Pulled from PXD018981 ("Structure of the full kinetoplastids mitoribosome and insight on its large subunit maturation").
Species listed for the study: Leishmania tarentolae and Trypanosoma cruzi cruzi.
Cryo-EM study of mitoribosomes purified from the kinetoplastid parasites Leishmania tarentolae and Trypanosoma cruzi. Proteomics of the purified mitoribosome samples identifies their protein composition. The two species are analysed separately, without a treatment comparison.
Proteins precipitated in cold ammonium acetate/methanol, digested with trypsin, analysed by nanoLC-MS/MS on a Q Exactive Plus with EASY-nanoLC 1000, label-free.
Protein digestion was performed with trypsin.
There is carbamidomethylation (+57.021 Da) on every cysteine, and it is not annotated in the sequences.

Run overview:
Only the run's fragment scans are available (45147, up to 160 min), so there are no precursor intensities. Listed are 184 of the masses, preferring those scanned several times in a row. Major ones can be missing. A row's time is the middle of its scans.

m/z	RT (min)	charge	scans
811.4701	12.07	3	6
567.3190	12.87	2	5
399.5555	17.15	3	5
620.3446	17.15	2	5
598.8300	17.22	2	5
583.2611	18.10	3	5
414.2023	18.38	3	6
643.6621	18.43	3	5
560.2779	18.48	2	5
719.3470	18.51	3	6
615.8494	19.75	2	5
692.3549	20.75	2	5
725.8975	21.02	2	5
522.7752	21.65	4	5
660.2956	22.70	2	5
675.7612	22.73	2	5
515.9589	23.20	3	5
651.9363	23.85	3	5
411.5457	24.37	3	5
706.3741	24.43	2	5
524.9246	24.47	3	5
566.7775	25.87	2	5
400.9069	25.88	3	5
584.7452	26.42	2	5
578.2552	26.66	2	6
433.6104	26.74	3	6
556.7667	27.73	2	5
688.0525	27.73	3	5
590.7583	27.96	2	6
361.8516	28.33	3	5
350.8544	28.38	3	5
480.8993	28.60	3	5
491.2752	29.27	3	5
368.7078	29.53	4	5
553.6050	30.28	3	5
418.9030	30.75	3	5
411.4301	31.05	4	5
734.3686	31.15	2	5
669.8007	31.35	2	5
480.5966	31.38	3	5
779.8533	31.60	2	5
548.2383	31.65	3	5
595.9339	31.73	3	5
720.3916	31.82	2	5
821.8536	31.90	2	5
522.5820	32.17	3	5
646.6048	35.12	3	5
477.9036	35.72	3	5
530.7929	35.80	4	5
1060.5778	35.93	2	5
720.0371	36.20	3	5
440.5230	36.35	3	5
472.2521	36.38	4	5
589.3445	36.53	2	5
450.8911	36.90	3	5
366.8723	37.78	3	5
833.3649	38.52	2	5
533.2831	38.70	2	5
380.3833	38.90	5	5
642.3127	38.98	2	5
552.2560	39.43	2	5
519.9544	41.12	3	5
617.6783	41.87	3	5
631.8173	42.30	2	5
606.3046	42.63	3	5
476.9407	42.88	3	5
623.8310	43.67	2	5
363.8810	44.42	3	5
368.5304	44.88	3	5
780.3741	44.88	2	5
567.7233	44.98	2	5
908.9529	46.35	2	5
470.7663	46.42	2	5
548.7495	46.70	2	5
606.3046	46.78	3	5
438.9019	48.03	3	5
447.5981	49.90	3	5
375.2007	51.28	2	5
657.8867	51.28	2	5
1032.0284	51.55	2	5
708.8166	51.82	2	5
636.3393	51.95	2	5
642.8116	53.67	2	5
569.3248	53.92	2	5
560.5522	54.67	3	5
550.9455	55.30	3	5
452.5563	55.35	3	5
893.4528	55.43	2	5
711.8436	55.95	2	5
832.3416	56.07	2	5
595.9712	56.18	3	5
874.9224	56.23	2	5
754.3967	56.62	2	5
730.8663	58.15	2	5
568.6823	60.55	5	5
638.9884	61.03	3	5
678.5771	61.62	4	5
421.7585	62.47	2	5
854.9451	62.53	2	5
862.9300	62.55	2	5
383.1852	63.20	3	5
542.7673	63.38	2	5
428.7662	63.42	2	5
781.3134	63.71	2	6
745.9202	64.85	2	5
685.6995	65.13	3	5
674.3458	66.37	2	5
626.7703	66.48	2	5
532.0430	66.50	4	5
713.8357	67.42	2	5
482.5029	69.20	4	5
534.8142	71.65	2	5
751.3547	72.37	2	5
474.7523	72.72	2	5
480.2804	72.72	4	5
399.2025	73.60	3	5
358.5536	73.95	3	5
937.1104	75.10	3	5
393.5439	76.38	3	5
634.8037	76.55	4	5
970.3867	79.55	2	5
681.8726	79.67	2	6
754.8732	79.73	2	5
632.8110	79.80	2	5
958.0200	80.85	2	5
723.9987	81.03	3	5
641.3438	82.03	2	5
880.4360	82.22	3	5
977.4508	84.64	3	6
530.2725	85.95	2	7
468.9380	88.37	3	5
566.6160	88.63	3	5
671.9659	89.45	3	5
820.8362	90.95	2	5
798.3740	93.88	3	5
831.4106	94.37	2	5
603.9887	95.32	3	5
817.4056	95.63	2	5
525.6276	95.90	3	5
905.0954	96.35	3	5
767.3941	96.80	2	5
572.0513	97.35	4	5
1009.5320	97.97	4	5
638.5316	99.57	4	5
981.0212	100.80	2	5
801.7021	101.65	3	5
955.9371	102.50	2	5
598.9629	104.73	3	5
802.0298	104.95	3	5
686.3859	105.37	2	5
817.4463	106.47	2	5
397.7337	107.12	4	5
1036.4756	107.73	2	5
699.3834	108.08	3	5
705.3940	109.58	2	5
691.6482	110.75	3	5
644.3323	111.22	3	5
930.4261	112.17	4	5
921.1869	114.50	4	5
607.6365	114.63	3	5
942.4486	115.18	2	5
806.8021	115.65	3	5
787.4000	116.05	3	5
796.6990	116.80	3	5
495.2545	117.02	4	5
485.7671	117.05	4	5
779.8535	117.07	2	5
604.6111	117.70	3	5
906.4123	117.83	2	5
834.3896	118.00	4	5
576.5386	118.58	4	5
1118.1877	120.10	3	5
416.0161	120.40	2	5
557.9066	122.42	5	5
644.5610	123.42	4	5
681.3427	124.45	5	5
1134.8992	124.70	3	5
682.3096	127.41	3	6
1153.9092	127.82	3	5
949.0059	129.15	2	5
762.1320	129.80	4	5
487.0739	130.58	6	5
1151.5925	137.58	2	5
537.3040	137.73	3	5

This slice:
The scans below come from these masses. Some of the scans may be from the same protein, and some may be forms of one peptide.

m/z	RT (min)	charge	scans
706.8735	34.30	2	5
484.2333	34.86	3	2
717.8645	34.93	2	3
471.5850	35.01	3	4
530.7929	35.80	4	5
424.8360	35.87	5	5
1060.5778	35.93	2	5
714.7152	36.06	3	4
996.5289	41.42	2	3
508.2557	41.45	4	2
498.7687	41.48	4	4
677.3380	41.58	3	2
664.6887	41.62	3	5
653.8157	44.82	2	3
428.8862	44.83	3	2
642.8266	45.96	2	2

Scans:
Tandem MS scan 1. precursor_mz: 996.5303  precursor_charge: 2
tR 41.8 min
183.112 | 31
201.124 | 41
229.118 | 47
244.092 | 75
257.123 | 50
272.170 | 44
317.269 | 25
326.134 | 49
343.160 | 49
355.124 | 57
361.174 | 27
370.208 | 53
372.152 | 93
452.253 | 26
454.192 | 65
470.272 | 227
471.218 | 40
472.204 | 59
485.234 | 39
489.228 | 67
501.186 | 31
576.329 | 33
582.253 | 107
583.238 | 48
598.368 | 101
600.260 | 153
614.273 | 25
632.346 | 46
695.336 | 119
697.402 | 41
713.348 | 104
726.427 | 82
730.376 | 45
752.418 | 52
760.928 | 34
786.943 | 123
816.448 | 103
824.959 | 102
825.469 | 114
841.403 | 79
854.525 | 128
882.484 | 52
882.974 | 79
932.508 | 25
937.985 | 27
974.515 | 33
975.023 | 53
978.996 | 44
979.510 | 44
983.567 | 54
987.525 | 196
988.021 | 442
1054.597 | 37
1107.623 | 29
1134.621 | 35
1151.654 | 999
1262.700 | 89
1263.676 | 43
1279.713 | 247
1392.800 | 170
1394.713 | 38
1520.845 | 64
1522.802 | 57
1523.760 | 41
Ion assignments: 272.17 (y2 +PR), 470.27 (y4 +PT), 598.37 (y5 +K), 726.43 (y6 +Q), 854.53 (y7 +K), 983.57 (y8 +E), 1054.60 (y9 +A), 1151.65 (y10 +P), 576.33 (y10^2), 1279.71 (y11 +Q), 1392.80 (y12 +L), 1520.85 (y13 +Q), 760.93 (y13^2), 824.96 (y14^2 +Q), 882.48 (y15^2 +D), 229.12 (b2 +EV), 472.20 (b4 +DQ), 600.26 (b5 +Q), 713.35 (b6 +L), 841.40 (b7 +Q), 1394.71 (b12), 1522.80 (b13 +K), 452.25 (y4-H2O), 1134.62 (y10-NH3), 1262.70 (y11-NH3), 752.42 (y13-NH3^2), 816.45 (y14-NH3^2), 326.13 (b3-H2O), 454.19 (b4-H2O), 582.25 (b5-H2O), 583.24 (b5-NH3), 695.34 (b6-H2O), 201.12 (a2), 987.53 (p-H2O^2), 988.02 (p-NH3^2), 244.09 (int. DQ), 257.12 (int. QQ), 343.16 (int. VDQ), 370.21 (int. QQL), 372.15 (int. DQQ), 471.22 (int. VDQQ), 485.23 (int. DQQL)
Top candidate: EVDQQLQPAEKQKPTPR (confident)

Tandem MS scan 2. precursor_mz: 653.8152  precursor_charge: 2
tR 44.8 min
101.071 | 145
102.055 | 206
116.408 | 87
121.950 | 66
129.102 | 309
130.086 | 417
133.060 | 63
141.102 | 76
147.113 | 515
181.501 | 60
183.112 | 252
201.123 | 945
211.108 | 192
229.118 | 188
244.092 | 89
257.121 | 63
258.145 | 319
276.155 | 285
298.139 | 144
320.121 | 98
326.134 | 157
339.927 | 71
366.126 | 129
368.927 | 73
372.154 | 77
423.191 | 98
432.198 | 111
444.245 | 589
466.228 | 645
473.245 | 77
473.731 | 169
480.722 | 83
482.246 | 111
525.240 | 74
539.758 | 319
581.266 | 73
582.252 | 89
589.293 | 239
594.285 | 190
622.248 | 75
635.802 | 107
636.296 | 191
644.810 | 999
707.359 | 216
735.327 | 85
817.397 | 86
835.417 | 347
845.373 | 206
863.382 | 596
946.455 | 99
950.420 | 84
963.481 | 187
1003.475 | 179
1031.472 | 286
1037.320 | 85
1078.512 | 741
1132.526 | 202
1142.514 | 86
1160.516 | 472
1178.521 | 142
Ion assignments: no assignments
Top candidate: unknown

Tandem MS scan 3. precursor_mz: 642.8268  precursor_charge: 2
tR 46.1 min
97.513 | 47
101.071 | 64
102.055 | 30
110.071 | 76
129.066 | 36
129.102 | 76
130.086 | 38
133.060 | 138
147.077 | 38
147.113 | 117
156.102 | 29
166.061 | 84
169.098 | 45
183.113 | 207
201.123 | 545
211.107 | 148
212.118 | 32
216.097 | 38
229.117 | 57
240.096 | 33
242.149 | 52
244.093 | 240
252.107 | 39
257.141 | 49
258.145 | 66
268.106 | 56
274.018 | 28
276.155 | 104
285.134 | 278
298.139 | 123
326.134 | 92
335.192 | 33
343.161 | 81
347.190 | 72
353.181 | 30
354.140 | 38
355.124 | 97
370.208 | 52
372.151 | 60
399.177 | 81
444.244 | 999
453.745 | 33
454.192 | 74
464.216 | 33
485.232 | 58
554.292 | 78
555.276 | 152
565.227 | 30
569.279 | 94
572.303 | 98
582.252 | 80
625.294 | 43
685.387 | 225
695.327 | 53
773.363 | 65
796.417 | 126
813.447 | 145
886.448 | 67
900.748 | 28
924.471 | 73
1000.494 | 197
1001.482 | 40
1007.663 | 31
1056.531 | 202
Compared with scan 1, this peptide measures about 707.41 Da lighter. Shared peaks include that scan's b2. Moved by the same mass: scan 1's y7 to 147.11 (y1 here), y8 to 276.16 (y2 here), y9 to 347.19 (y3 here), y10 to 444.24 (y4 here), y11 to 572.30 (y5 here).
Ion assignments: 147.11 (y1 +K), 276.16 (y2 +E), 347.19 (y3 +A), 444.24 (y4 +P), 572.30 (y5 +Q), 685.39 (y6 +L), 813.45 (y7 +Q), 1056.53 (y9 +DQ), 229.12 (b2 +EV), 129.10 (y1-H2O), 130.09 (y1-NH3), 258.15 (y2-H2O), 554.29 (y5-H2O), 555.28 (y5-NH3), 796.42 (y7-NH3), 924.47 (y8-NH3), 211.11 (b2-H2O), 326.13 (b3-H2O), 454.19 (b4-H2O), 582.25 (b5-H2O), 102.06 (a1), 201.12 (a2), 169.10 (int. PA), 216.10 (int. DQ-CO), 242.15 (int. QL), 244.09 (int. DQ), 298.14 (int. PAE), 343.16 (int. VDQ), 370.21 (int. QQL), 372.15 (int. DQQ), 485.23 (int. DQQL), 101.07 (imm Q)
Top candidate: EVDQQLQPAEK (confident)

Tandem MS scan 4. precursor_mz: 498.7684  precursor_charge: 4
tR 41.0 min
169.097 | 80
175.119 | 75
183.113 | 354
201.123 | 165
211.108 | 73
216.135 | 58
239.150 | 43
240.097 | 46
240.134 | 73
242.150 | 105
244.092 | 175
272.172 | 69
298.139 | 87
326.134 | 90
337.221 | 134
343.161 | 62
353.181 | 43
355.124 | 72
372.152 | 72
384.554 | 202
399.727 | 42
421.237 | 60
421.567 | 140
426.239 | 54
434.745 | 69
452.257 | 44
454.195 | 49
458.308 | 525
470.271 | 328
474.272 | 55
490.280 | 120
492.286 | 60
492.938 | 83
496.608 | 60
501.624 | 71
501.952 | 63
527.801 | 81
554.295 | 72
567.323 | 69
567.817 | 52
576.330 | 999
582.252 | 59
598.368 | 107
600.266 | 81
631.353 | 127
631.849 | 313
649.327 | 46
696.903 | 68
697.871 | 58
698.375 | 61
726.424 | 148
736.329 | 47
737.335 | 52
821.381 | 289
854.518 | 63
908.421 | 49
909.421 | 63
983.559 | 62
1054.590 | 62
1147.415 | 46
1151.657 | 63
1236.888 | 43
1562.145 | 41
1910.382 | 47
Same neutral mass as scan 1, in a different charge state. Recurring here: that scan's y4, y5, y6, y7, y8, y9, y10 and y10^2.
Ion assignments: 175.12 (y1 +R), 272.17 (y2 +P), 470.27 (y4 +PT), 598.37 (y5 +K), 726.42 (y6 +Q), 854.52 (y7 +K), 983.56 (y8 +E), 492.29 (y8^2), 1054.59 (y9 +A), 527.80 (y9^2), 1151.66 (y10 +P), 576.33 (y10^2), 384.55 (y10^3), 696.90 (y12^2 +LQ), 600.27 (b5), 452.26 (y4-H2O), 567.32 (y10-H2O^2), 567.82 (y10-NH3^2), 631.35 (y11-H2O^2), 631.85 (y11-NH3^2), 211.11 (b2-H2O), 326.13 (b3-H2O), 454.20 (b4-H2O), 582.25 (b5-H2O), 201.12 (a2), 169.10 (int. PA), 242.15 (int. QL), 244.09 (int. DQ), 298.14 (int. PAE), 343.16 (int. VDQ), 372.15 (int. DQQ), 554.30 (int. PAEKQ)
Top candidate: EVDQQLQPAEKQKPTPR (confident)

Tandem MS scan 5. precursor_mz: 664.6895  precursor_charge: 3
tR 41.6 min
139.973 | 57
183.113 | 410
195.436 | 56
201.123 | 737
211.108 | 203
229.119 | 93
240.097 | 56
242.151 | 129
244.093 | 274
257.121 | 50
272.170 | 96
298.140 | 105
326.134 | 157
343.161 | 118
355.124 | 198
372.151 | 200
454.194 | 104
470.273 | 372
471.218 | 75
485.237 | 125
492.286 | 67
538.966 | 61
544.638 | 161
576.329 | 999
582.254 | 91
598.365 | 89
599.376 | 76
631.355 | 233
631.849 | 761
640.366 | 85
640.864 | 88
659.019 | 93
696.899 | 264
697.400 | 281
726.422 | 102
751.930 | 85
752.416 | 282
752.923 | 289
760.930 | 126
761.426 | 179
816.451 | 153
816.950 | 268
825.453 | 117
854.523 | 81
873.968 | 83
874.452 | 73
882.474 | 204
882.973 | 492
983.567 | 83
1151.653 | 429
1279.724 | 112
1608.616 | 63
The same neutral mass as scan 1, at another charge and at about the same time. The peaks in common include that scan's y6, y7, y8, y10, y10^2, y11, y13^2 and y15^2.
Ion assignments: 272.17 (y2 +PR), 470.27 (y4 +PT), 598.37 (y5 +K), 726.42 (y6 +Q), 854.52 (y7 +K), 983.57 (y8 +E), 492.29 (y8^2), 1151.65 (y10 +PA), 576.33 (y10^2), 1279.72 (y11 +Q), 640.37 (y11^2), 696.90 (y12^2 +L), 760.93 (y13^2 +Q), 882.47 (y15^2 +DQ), 229.12 (b2 +EV), 631.36 (y11-H2O^2), 631.85 (y11-NH3^2), 751.93 (y13-H2O^2), 752.42 (y13-NH3^2), 816.45 (y14-NH3^2), 873.97 (y15-NH3^2), 211.11 (b2-H2O), 326.13 (b3-H2O), 454.19 (b4-H2O), 582.25 (b5-H2O), 201.12 (a2), 659.02 (p-NH3^3), 242.15 (int. QL), 244.09 (int. DQ), 298.14 (int. PAE), 343.16 (int. VDQ), 372.15 (int. DQQ), 471.22 (int. VDQQ), 485.24 (int. DQQL), 640.86 (y11^2 13C), 697.40 (y12^2 13C), 752.92 (y13-NH3^2 13C), 761.43 (y13^2 13C), 816.95 (y14-NH3^2 13C)
Top candidate: EVDQQLQPAEKQKPTPR (confident)

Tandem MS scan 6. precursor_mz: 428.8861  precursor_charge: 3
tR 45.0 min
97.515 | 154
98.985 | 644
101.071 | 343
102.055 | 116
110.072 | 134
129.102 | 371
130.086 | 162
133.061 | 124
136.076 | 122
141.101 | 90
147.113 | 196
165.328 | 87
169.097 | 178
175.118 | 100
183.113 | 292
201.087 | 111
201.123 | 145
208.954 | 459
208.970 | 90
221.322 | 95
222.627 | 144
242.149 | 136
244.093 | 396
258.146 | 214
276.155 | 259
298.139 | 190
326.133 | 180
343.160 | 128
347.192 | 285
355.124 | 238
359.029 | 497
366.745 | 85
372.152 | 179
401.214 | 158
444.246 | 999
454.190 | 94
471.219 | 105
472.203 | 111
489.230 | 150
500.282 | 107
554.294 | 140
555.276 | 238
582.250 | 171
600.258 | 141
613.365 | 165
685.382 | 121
Same neutral mass as scan 3, at another charge. The peaks in common include scan 3's y1, y2, y3, y4 and y6.
Ion assignments: 147.11 (y1 +K), 276.16 (y2 +E), 347.19 (y3 +A), 444.25 (y4 +P), 222.63 (y4^2), 685.38 (y6 +LQ), 472.20 (b4), 600.26 (b5 +Q), 129.10 (y1-H2O), 130.09 (y1-NH3), 258.15 (y2-H2O), 554.29 (y5-H2O), 555.28 (y5-NH3), 326.13 (b3-H2O), 454.19 (b4-H2O), 582.25 (b5-H2O), 102.06 (a1), 201.12 (a2), 298.14 (int. PAE), 343.16 (int. VDQ), 372.15 (int. DQQ), 471.22 (int. VDQQ), 101.07 (imm Q)
Top candidate: EVDQQLQPAEK (confident)

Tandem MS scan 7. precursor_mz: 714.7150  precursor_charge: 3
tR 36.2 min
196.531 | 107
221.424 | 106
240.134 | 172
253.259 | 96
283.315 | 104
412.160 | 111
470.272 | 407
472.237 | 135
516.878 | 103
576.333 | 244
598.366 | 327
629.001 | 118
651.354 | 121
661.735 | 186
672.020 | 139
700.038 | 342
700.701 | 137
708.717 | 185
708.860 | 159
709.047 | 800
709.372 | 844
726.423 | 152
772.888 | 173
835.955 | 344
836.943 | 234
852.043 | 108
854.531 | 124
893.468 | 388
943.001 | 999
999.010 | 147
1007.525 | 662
Against scan 5, this peptide measures about 150.08 Da heavier. The peaks in common include scan 5's y4, y5, y6 and y7. Moved by the same mass, divided by the ion's charge: that scan's y10^2 to 651.35 (y11^2 here), y13^2 to 835.96 (y14^2 here).
Ion assignments: 470.27 (y4), 598.37 (y5 +K), 726.42 (y6 +Q), 854.53 (y7 +K), 651.35 (y11^2), 835.96 (y14^2 +QQL), 893.47 (y15^2 +D), 943.00 (y16^2 +V), 629.00 (y16^3), 1007.53 (y17^2 +E), 672.02 (y17^3), 472.24 (b4), 708.86 (b12^2), 772.89 (b13^2 +Q), 836.94 (b14^2 +K), 999.01 (y17-NH3^2), 240.13 (b2-H2O), 708.72 (p-H2O^3), 709.05 (p-NH3^3)
Top candidate: KEVDQQLQPAEKQKPTPR, carrying a sodium ion in place of a proton (+21.982 Da) at an undetermined site (probable)

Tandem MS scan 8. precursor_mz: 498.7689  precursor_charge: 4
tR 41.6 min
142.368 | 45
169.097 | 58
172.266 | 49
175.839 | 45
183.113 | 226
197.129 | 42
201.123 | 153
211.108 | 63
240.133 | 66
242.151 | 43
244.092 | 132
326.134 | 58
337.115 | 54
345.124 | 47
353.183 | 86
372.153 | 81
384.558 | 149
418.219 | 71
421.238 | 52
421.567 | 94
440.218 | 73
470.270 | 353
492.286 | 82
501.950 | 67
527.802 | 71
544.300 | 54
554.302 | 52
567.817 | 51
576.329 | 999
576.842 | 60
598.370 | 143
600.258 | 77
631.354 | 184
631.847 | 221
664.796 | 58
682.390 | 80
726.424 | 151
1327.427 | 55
The same neutral mass as scan 5, in a different charge state and at about the same time. Shared peaks include scan 5's y4, y5, y6, y8^2 and y10^2.
Ion assignments: 470.27 (y4), 598.37 (y5 +K), 726.42 (y6 +Q), 492.29 (y8^2 +EK), 527.80 (y9^2 +A), 576.33 (y10^2 +P), 384.56 (y10^3), 600.26 (b5), 567.82 (y10-NH3^2), 631.35 (y11-H2O^2), 631.85 (y11-NH3^2), 211.11 (b2-H2O), 326.13 (b3-H2O), 201.12 (a2), 169.10 (int. PA), 242.15 (int. QL), 244.09 (int. DQ), 372.15 (int. DQQ), 682.39 (int. PAEKQK)
Top candidate: EVDQQLQPAEKQKPTPR (probable)

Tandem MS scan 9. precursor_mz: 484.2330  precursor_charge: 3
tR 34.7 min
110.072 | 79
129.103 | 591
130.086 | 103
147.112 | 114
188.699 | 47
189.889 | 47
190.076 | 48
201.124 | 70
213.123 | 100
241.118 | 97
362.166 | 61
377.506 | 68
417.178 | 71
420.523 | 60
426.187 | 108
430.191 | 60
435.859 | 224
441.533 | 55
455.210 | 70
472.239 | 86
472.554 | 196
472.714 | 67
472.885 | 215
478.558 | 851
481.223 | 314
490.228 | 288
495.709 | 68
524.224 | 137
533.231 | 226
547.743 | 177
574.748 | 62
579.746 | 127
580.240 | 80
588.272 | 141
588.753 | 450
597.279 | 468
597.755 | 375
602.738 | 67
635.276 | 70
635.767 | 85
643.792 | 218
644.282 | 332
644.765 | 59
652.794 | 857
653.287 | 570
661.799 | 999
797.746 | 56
Against scan 7, this peptide measures about 691.45 Da lighter. The peaks in common include that scan's b4. Moved by the same mass, divided by the ion's charge: scan 7's y14^2 to 490.23 (y8^2 here), y15^2 to 547.74 (y9^2 here), y16^2 to 597.28 (y10^2 here), y17^2 to 661.80 (y11^2 here), y17^3 to 441.53 (y11^3 here).
Ion assignments: 147.11 (y1 +K), 490.23 (y8^2), 547.74 (y9^2 +D), 597.28 (y10^2 +V), 661.80 (y11^2 +E), 441.53 (y11^3), 472.24 (b4), 652.79 (b11^2), 129.10 (y1-H2O), 130.09 (y1-NH3), 481.22 (y8-H2O^2), 588.27 (y10-H2O^2), 653.29 (y11-NH3^2), 241.12 (b2-NH3), 455.21 (b4-NH3), 643.79 (b11-H2O^2), 644.28 (b11-NH3^2), 478.56 (p-NH3^3)
Top candidate: KEVDQQLQPAEK + a calcium ion in place of two protons (+37.947 Da) (site open) (probable)

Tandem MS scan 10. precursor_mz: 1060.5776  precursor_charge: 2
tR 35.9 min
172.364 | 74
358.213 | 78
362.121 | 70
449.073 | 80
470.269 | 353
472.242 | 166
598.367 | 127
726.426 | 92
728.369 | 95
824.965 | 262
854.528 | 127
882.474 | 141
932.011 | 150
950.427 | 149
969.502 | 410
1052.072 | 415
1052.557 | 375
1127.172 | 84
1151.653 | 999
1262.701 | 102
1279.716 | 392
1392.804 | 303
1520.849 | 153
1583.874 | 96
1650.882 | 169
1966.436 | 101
Against scan 7, this peptide measures about 21.98 Da lighter. The peaks in common include scan 7's b4, y4, y5, y6 and y7. Moved by the same mass, divided by the ion's charge: that scan's y14^2 to 824.97, y15^2 to 882.47, y16^2 to 932.01.
Ion assignments: 470.27 (y4), 598.37 (y5 +K), 726.43 (y6 +Q), 854.53 (y7 +K), 1151.65 (y10 +PAE), 1279.72 (y11 +Q), 1392.80 (y12 +L), 1520.85 (y13 +Q), 824.97 (y14^2 +Q), 882.47 (y15^2 +D), 932.01 (y16^2 +V), 472.24 (b4), 728.37 (b6 +QQ), 969.50 (b8 +LQ), 1650.88 (b14), 1262.70 (y11-NH3), 1052.07 (p-NH3^2)
Top candidate: KEVDQQLQPAEKQKPTPR (confident)

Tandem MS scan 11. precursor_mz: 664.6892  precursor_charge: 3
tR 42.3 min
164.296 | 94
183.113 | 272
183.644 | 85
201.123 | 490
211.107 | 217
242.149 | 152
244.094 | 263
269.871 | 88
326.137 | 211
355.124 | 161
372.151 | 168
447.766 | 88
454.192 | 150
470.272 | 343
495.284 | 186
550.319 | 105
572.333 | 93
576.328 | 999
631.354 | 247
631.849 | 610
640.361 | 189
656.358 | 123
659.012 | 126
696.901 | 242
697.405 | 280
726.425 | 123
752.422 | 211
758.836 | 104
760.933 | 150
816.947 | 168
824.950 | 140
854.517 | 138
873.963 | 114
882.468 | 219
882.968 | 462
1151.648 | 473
Same neutral mass as scan 1, in a different charge state. The peaks in common include that scan's y4, y6, y7, y10, y10^2, y13^2, y14^2 and y15^2.
Ion assignments: 470.27 (y4), 726.43 (y6 +QK), 854.52 (y7 +K), 1151.65 (y10 +PAE), 576.33 (y10^2), 640.36 (y11^2 +Q), 696.90 (y12^2 +L), 760.93 (y13^2 +Q), 824.95 (y14^2 +Q), 882.47 (y15^2 +D), 631.35 (y11-H2O^2), 631.85 (y11-NH3^2), 752.42 (y13-NH3^2), 873.96 (y15-NH3^2), 211.11 (b2-H2O), 326.14 (b3-H2O), 454.19 (b4-H2O), 201.12 (a2), 659.01 (p-NH3^3), 242.15 (int. QL), 244.09 (int. DQ), 372.15 (int. DQQ), 697.41 (y12^2 13C), 882.97 (y15^2 13C)
Top candidate: EVDQQLQPAEKQKPTPR (confident)

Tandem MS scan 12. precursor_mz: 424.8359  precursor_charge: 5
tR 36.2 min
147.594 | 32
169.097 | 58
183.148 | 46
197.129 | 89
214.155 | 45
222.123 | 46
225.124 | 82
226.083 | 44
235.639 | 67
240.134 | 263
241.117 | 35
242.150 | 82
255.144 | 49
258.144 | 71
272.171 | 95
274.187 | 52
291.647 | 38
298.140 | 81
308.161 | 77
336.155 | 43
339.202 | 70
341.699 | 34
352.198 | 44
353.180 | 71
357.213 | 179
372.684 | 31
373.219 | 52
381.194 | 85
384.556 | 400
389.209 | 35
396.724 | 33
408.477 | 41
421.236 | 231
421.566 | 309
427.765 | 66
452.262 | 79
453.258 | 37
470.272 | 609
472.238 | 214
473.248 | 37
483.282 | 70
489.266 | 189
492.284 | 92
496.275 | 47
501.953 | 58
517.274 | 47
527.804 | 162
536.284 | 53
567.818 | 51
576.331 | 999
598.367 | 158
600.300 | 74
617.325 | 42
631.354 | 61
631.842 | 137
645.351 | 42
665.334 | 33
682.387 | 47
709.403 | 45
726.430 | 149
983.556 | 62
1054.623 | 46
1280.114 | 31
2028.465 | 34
Same neutral mass as scan 10, at another charge and at about the same time. The peaks in common include that scan's b4, y4, y5 and y6.
Ion assignments: 272.17 (y2 +PR), 373.22 (y3 +T), 470.27 (y4 +P), 235.64 (y4^2), 598.37 (y5 +K), 726.43 (y6 +Q), 427.77 (y7^2 +K), 983.56 (y8 +E), 492.28 (y8^2), 527.80 (y9^2 +A), 576.33 (y10^2 +P), 384.56 (y10^3), 258.14 (b2 +KE), 357.21 (b3 +V), 472.24 (b4 +D), 600.30 (b5 +Q), 255.14 (y2-NH3), 452.26 (y4-H2O), 709.40 (y6-NH3), 483.28 (y8-H2O^2), 567.82 (y10-NH3^2), 631.35 (y11-H2O^2), 631.84 (y11-NH3^2), 240.13 (b2-H2O), 241.12 (b2-NH3), 339.20 (b3-H2O), 291.65 (b5-H2O^2), 421.24 (p-H2O^5), 169.10 (int. PA), 214.16 (int. QL-CO), 242.15 (int. QL), 298.14 (int. PAE), 682.39 (int. PAEKQK)
Top candidate: KEVDQQLQPAEKQKPTPR (confident)

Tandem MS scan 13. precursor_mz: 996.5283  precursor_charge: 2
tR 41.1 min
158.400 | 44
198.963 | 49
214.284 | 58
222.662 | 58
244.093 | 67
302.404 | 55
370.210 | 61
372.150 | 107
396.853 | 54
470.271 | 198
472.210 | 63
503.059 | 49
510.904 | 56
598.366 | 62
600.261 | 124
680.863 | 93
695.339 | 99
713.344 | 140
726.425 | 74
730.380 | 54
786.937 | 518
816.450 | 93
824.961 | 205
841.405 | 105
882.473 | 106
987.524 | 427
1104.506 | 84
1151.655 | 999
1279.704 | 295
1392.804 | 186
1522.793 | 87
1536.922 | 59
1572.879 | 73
The same neutral mass as scan 4, in a different charge state and at about the same time. The peaks in common include that scan's b5, y4, y5, y6 and y10.
Ion assignments: 470.27 (y4), 598.37 (y5 +K), 726.43 (y6 +Q), 1151.66 (y10), 1279.70 (y11 +Q), 1392.80 (y12 +L), 824.96 (y14^2 +QQ), 882.47 (y15^2 +D), 472.21 (b4), 600.26 (b5 +Q), 713.34 (b6 +L), 841.41 (b7 +Q), 1522.79 (b13), 816.45 (y14-NH3^2), 695.34 (b6-H2O), 987.52 (p-H2O^2), 244.09 (int. DQ), 370.21 (int. QQL), 372.15 (int. DQQ)
Top candidate: EVDQQLQPAEKQKPTPR (confident)

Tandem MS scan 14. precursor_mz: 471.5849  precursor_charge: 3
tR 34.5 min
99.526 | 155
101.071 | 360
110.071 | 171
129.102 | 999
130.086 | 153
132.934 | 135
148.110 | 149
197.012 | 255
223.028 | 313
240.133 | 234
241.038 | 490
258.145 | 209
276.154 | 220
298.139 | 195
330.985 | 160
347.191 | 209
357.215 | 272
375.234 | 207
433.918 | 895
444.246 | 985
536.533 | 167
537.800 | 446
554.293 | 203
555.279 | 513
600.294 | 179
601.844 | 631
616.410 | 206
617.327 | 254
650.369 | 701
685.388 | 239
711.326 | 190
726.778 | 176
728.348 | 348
Relative to scan 3, the neutral mass is about 128.09 Da heavier. Recurring here: that scan's y2, y3, y4 and y6. Moved by the same mass: that scan's b2 to 357.22 (b3 here).
Ion assignments: 276.15 (y2 +EK), 347.19 (y3 +A), 444.25 (y4 +P), 685.39 (y6 +LQ), 258.15 (b2 +KE), 357.22 (b3 +V), 600.29 (b5 +DQ), 728.35 (b6 +Q), 129.10 (y1-H2O), 130.09 (y1-NH3), 554.29 (y5-H2O), 555.28 (y5-NH3), 240.13 (b2-H2O), 711.33 (b6-NH3), 298.14 (int. PAE), 101.07 (imm Q)
Top candidate: KEVDQQLQPAEK (confident)

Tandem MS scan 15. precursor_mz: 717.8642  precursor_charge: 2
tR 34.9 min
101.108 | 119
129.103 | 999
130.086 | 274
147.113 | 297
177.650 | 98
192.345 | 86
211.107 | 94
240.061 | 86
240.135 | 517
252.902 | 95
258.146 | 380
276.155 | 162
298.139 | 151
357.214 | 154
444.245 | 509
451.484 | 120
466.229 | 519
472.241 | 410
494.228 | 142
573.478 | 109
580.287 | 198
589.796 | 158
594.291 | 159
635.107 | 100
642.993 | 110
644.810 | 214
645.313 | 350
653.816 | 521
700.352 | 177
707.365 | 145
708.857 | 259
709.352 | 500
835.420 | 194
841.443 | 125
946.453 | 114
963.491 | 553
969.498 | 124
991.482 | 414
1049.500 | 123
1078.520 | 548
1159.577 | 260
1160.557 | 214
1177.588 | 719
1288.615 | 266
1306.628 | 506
Relative to scan 14, this peptide measures about 21.98 Da heavier. Shared peaks include scan 14's b2 and b3. Shifted by that mass: that scan's y2 to 298.14, y4 to 466.23, y6 to 707.37.
Ion assignments: 147.11 (y1 +K), 298.14 (y2 +E(na)), 466.23 (y4 +PA), 594.29 (y5 +Q), 707.37 (y6 +L), 835.42 (y7 +Q), 963.49 (y8 +Q), 1078.52 (y9 +D), 1177.59 (y10 +V), 1306.63 (y11 +E), 653.82 (y11^2), 258.15 (b2 +KE), 357.21 (b3 +V), 472.24 (b4 +D), 841.44 (b7 +QQL), 969.50 (b8 +Q), 1288.62 (b11 +PAE(na)), 644.81 (b11^2), 129.10 (y1-H2O), 130.09 (y1-NH3), 946.45 (y8-NH3), 1159.58 (y10-H2O), 1160.56 (y10-NH3), 580.29 (y10-H2O^2), 645.31 (y11-NH3^2), 240.14 (b2-H2O), 101.11 (a1), 444.25 (a4), 708.86 (p-H2O^2), 709.35 (p-NH3^2)
Top candidate: KEVDQQLQPAEK with a sodium ion in place of a proton (+21.982 Da) (unlocalised) (probable)

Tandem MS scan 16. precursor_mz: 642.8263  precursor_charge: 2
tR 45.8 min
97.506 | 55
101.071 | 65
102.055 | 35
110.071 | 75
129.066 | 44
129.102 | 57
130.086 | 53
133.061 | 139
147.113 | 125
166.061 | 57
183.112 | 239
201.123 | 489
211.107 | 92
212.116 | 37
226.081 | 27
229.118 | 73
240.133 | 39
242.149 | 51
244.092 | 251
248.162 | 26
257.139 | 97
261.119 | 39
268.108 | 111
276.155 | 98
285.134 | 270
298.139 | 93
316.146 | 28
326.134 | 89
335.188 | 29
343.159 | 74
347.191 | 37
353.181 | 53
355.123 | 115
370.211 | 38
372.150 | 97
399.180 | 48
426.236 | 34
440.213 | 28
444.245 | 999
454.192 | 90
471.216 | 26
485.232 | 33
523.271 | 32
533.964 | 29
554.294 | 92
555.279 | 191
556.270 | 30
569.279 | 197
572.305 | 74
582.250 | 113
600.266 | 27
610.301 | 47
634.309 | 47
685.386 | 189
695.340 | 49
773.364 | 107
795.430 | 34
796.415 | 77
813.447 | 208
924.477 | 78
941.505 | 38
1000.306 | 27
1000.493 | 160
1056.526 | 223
The same precursor as scan 3 and at about the same time. The peaks in common include scan 3's y1, y2, y3, y4, y5, y6, y7 and y9.
Ion assignments: 147.11 (y1 +K), 276.16 (y2 +E), 347.19 (y3 +A), 444.25 (y4 +P), 572.31 (y5 +Q), 685.39 (y6 +L), 813.45 (y7 +Q), 941.51 (y8 +Q), 1056.53 (y9 +D), 229.12 (b2 +EV), 600.27 (b5 +DQQ), 129.10 (y1-H2O), 130.09 (y1-NH3), 426.24 (y4-H2O), 554.29 (y5-H2O), 555.28 (y5-NH3), 795.43 (y7-H2O), 796.42 (y7-NH3), 924.48 (y8-NH3), 211.11 (b2-H2O), 326.13 (b3-H2O), 454.19 (b4-H2O), 582.25 (b5-H2O), 695.34 (b6-H2O), 102.06 (a1), 201.12 (a2), 316.15 (a3), 634.31 (p-NH3^2), 242.15 (int. QL), 244.09 (int. DQ), 298.14 (int. PAE), 343.16 (int. VDQ), 370.21 (int. QQL), 372.15 (int. DQQ), 471.22 (int. VDQQ), 485.23 (int. DQQL), 101.07 (imm Q)
Top candidate: EVDQQLQPAEK (confident)

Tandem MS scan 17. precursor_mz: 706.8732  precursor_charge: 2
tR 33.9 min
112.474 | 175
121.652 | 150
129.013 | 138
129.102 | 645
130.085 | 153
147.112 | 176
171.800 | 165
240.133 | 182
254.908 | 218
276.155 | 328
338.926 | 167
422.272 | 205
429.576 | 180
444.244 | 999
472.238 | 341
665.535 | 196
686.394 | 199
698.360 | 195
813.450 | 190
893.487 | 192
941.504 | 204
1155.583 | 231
Compared with scan 15, the neutral mass is about 21.98 Da lighter. Shared peaks include scan 15's b4 and y1. Shifted by that mass: scan 15's y2 to 276.16, y4 to 444.24, y7 to 813.45, y8 to 941.50.
Ion assignments: 147.11 (y1 +K), 276.16 (y2 +E), 444.24 (y4 +PA), 813.45 (y7 +QLQ), 941.50 (y8 +Q), 472.24 (b4), 129.10 (y1-H2O), 130.09 (y1-NH3), 240.13 (b2-H2O), 698.36 (p-NH3^2)
Top candidate: KEVDQQLQPAEK (confident)

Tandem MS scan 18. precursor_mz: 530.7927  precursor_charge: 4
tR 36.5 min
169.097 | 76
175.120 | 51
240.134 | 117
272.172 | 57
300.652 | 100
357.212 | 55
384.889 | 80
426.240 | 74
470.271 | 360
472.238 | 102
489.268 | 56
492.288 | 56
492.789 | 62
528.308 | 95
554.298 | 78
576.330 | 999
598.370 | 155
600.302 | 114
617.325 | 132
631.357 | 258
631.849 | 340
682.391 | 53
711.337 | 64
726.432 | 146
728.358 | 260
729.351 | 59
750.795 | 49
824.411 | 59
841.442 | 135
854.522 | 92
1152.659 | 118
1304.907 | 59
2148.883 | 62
The same neutral mass as scan 10, at another charge. Shared peaks include scan 10's b4, b6, y4, y5, y6 and y7.
Ion assignments: 175.12 (y1 +R), 272.17 (y2 +P), 470.27 (y4 +PT), 598.37 (y5 +K), 726.43 (y6 +Q), 854.52 (y7 +K), 492.29 (y8^2 +E), 576.33 (y10^2 +PA), 357.21 (b3 +KEV), 472.24 (b4 +D), 600.30 (b5 +Q), 300.65 (b5^2), 728.36 (b6 +Q), 841.44 (b7 +L), 631.36 (y11-H2O^2), 631.85 (y11-NH3^2), 240.13 (b2-H2O), 711.34 (b6-NH3), 824.41 (b7-NH3), 169.10 (int. PA), 682.39 (int. PAEKQK), 492.79 (y8^2 13C)
Top candidate: KEVDQQLQPAEKQKPTPR (confident)

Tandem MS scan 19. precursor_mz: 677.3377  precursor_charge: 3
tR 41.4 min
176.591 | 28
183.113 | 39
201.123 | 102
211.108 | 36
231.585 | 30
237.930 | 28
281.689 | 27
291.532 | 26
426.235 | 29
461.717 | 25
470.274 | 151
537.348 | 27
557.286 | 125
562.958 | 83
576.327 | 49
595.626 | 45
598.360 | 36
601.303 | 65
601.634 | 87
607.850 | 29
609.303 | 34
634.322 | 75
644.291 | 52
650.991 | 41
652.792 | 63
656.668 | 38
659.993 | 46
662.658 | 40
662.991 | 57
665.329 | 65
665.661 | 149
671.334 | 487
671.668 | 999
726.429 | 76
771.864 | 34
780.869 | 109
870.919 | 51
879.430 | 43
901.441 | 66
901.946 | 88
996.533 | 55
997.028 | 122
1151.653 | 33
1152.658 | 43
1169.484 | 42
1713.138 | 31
Ion assignments: 470.27 (y4), 598.36 (y5 +K), 726.43 (y6 +Q), 1151.65 (y10), 576.33 (y10^2), 901.44 (y15^2), 601.30 (y15^3), 634.32 (y16^3 +V), 652.79 (b11^2), 780.87 (b13^2 +QK), 211.11 (b2-H2O), 644.29 (b11-NH3^2), 771.86 (b13-H2O^2), 870.92 (b15-H2O^2), 201.12 (a2), 671.33 (p-H2O^3), 671.67 (p-NH3^3), 426.24 (int. PAEK), 601.63 (y15^3 13C), 901.95 (y15^2 13C), 1152.66 (y10 13C)
Top candidate: EVDQQLQPAEKQKPTPR and a calcium ion in place of two protons (+37.947 Da), position not fixed by the fragments (possible)

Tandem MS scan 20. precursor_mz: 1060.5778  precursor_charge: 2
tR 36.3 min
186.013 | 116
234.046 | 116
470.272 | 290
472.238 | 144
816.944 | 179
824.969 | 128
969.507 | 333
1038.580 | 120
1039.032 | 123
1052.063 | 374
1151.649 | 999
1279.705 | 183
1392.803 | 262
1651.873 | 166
Same precursor as scan 10 and at about the same time. The peaks in common include that scan's b4, b8, y4, y10, y11, y12 and y14^2.
Ion assignments: 470.27 (y4), 1151.65 (y10), 1279.71 (y11 +Q), 1392.80 (y12 +L), 824.97 (y14^2 +QQ), 472.24 (b4), 969.51 (b8), 816.94 (b14-H2O^2), 1052.06 (p-NH3^2)
Top candidate: KEVDQQLQPAEKQKPTPR (probable)

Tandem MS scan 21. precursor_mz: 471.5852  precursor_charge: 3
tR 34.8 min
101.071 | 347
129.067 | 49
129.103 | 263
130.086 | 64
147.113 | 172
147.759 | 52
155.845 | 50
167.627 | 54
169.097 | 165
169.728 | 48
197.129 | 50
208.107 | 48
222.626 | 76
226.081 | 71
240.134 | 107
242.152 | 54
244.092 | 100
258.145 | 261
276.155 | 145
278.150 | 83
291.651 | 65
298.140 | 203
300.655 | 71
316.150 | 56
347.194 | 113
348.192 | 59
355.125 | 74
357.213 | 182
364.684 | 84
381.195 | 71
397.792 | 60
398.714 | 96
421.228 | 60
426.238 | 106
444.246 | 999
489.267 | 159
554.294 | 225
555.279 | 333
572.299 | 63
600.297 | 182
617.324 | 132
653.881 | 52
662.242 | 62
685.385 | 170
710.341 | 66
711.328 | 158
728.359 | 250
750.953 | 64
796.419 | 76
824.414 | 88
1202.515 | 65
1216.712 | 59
Same precursor as scan 14 and at about the same time. The peaks in common include scan 14's b2, b3, b5, b6, y2, y3, y4 and y6.
Ion assignments: 147.11 (y1 +K), 276.16 (y2 +E), 347.19 (y3 +A), 444.25 (y4 +P), 222.63 (y4^2), 572.30 (y5 +Q), 685.39 (y6 +L), 258.15 (b2 +KE), 357.21 (b3 +V), 600.30 (b5 +DQ), 300.66 (b5^2), 728.36 (b6 +Q), 364.68 (b6^2), 421.23 (b7^2 +L), 129.10 (y1-H2O), 130.09 (y1-NH3), 426.24 (y4-H2O), 554.29 (y5-H2O), 555.28 (y5-NH3), 796.42 (y7-NH3), 398.71 (y7-NH3^2), 240.13 (b2-H2O), 291.65 (b5-H2O^2), 710.34 (b6-H2O), 711.33 (b6-NH3), 824.41 (b7-NH3), 169.10 (int. PA), 242.15 (int. QL), 244.09 (int. DQ), 298.14 (int. PAE), 101.07 (imm Q)
Top candidate: KEVDQQLQPAEK (confident)

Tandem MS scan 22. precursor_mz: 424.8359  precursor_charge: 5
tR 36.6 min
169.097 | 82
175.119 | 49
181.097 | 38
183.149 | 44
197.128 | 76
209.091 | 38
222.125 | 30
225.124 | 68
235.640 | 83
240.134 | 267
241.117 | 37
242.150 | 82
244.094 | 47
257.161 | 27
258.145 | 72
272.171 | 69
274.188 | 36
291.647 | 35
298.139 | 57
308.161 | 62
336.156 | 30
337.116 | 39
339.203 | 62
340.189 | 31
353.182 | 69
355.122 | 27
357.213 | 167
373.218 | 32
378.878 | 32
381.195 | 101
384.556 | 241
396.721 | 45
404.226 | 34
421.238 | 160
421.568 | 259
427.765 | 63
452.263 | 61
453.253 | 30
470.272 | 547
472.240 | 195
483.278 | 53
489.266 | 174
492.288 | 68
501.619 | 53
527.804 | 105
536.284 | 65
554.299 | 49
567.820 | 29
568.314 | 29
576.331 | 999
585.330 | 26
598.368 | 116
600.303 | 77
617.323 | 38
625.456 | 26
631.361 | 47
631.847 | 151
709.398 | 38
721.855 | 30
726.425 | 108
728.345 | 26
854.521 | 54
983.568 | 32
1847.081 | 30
Same precursor as scan 12 and at about the same time. Recurring here: that scan's y5, y6, y7^2, y8, y8^2, y9^2, y10^2 and y10^3.
Ion assignments: 175.12 (y1 +R), 272.17 (y2 +P), 373.22 (y3 +T), 470.27 (y4 +P), 235.64 (y4^2), 598.37 (y5 +K), 726.43 (y6 +Q), 854.52 (y7 +K), 427.77 (y7^2), 983.57 (y8 +E), 492.29 (y8^2), 527.80 (y9^2 +A), 576.33 (y10^2 +P), 384.56 (y10^3), 258.15 (b2 +KE), 357.21 (b3 +V), 472.24 (b4 +D), 600.30 (b5 +Q), 452.26 (y4-H2O), 709.40 (y6-NH3), 483.28 (y8-H2O^2), 567.82 (y10-NH3^2), 631.36 (y11-H2O^2), 631.85 (y11-NH3^2), 240.13 (b2-H2O), 241.12 (b2-NH3), 339.20 (b3-H2O), 340.19 (b3-NH3), 291.65 (b5-H2O^2), 421.24 (p-H2O^5), 169.10 (int. PA), 242.15 (int. QL), 244.09 (int. DQ), 257.16 (int. KQ), 298.14 (int. PAE)
Top candidate: KEVDQQLQPAEKQKPTPR (confident)

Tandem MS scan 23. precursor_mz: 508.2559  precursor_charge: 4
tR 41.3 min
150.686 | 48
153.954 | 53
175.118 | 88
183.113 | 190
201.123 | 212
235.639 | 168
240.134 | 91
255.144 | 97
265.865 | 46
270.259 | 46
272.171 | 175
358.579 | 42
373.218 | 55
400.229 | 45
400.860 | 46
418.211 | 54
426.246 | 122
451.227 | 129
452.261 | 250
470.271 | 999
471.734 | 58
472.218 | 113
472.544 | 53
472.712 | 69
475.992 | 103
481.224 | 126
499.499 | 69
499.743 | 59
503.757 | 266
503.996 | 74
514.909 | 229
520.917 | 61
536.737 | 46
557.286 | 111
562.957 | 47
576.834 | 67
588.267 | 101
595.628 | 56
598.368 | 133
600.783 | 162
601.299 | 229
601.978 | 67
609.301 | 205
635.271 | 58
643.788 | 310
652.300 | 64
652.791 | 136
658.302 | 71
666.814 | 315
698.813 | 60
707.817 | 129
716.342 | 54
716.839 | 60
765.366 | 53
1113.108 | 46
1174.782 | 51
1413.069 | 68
Ion assignments: no assignments
Top candidate: unidentified

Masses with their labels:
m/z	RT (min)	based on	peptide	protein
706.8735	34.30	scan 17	KEVDQQLQPAEK	Pyruvate dehydrogenase E1 component subunit alpha (O96865)
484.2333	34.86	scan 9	KEVDQQLQPAEK plus a calcium ion in place of two protons (+37.947 Da), site not determined	Pyruvate dehydrogenase E1 component subunit alpha (O96865)
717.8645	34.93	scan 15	KEVDQQLQPAEK and a sodium ion in place of a proton (+21.982 Da), position not fixed by the fragments	Pyruvate dehydrogenase E1 component subunit alpha (O96865)
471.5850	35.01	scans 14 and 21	KEVDQQLQPAEK	Pyruvate dehydrogenase E1 component subunit alpha (O96865)
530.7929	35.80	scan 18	KEVDQQLQPAEKQKPTPR	Pyruvate dehydrogenase E1 component subunit alpha (O96865)
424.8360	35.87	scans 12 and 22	KEVDQQLQPAEKQKPTPR	Pyruvate dehydrogenase E1 component subunit alpha (O96865)
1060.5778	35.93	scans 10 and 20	KEVDQQLQPAEKQKPTPR	Pyruvate dehydrogenase E1 component subunit alpha (O96865)
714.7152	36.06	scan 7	KEVDQQLQPAEKQKPTPR with a sodium ion in place of a proton (+21.982 Da) (unlocalised)	Pyruvate dehydrogenase E1 component subunit alpha (O96865)
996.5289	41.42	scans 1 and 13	EVDQQLQPAEKQKPTPR	Pyruvate dehydrogenase E1 component subunit alpha (O96865)
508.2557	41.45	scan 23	unassigned	-
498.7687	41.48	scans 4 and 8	EVDQQLQPAEKQKPTPR	Pyruvate dehydrogenase E1 component subunit alpha (O96865)
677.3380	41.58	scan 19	EVDQQLQPAEKQKPTPR plus a calcium ion in place of two protons (+37.947 Da), site not determined (only a guess)	Pyruvate dehydrogenase E1 component subunit alpha (O96865), if the peptide is right
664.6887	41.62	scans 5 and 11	EVDQQLQPAEKQKPTPR	Pyruvate dehydrogenase E1 component subunit alpha (O96865)
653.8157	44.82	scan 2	unassigned	-
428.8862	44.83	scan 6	EVDQQLQPAEK	Pyruvate dehydrogenase E1 component subunit alpha (O96865)
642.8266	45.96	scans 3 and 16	EVDQQLQPAEK	Pyruvate dehydrogenase E1 component subunit alpha (O96865)

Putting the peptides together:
- Scans 1, 3, 4, 5, 6, 7, 8, 9, 10, 11, 12, 13, 14, 15, 16, 17, 18, 20, 21 and 22: 4 peptides of Pyruvate dehydrogenase E1 component subunit alpha (C3747_2g671, O96865, Trypanosoma cruzi). These scans cover residues 335-352 of its 378 residues. Scan 19 may belong here too.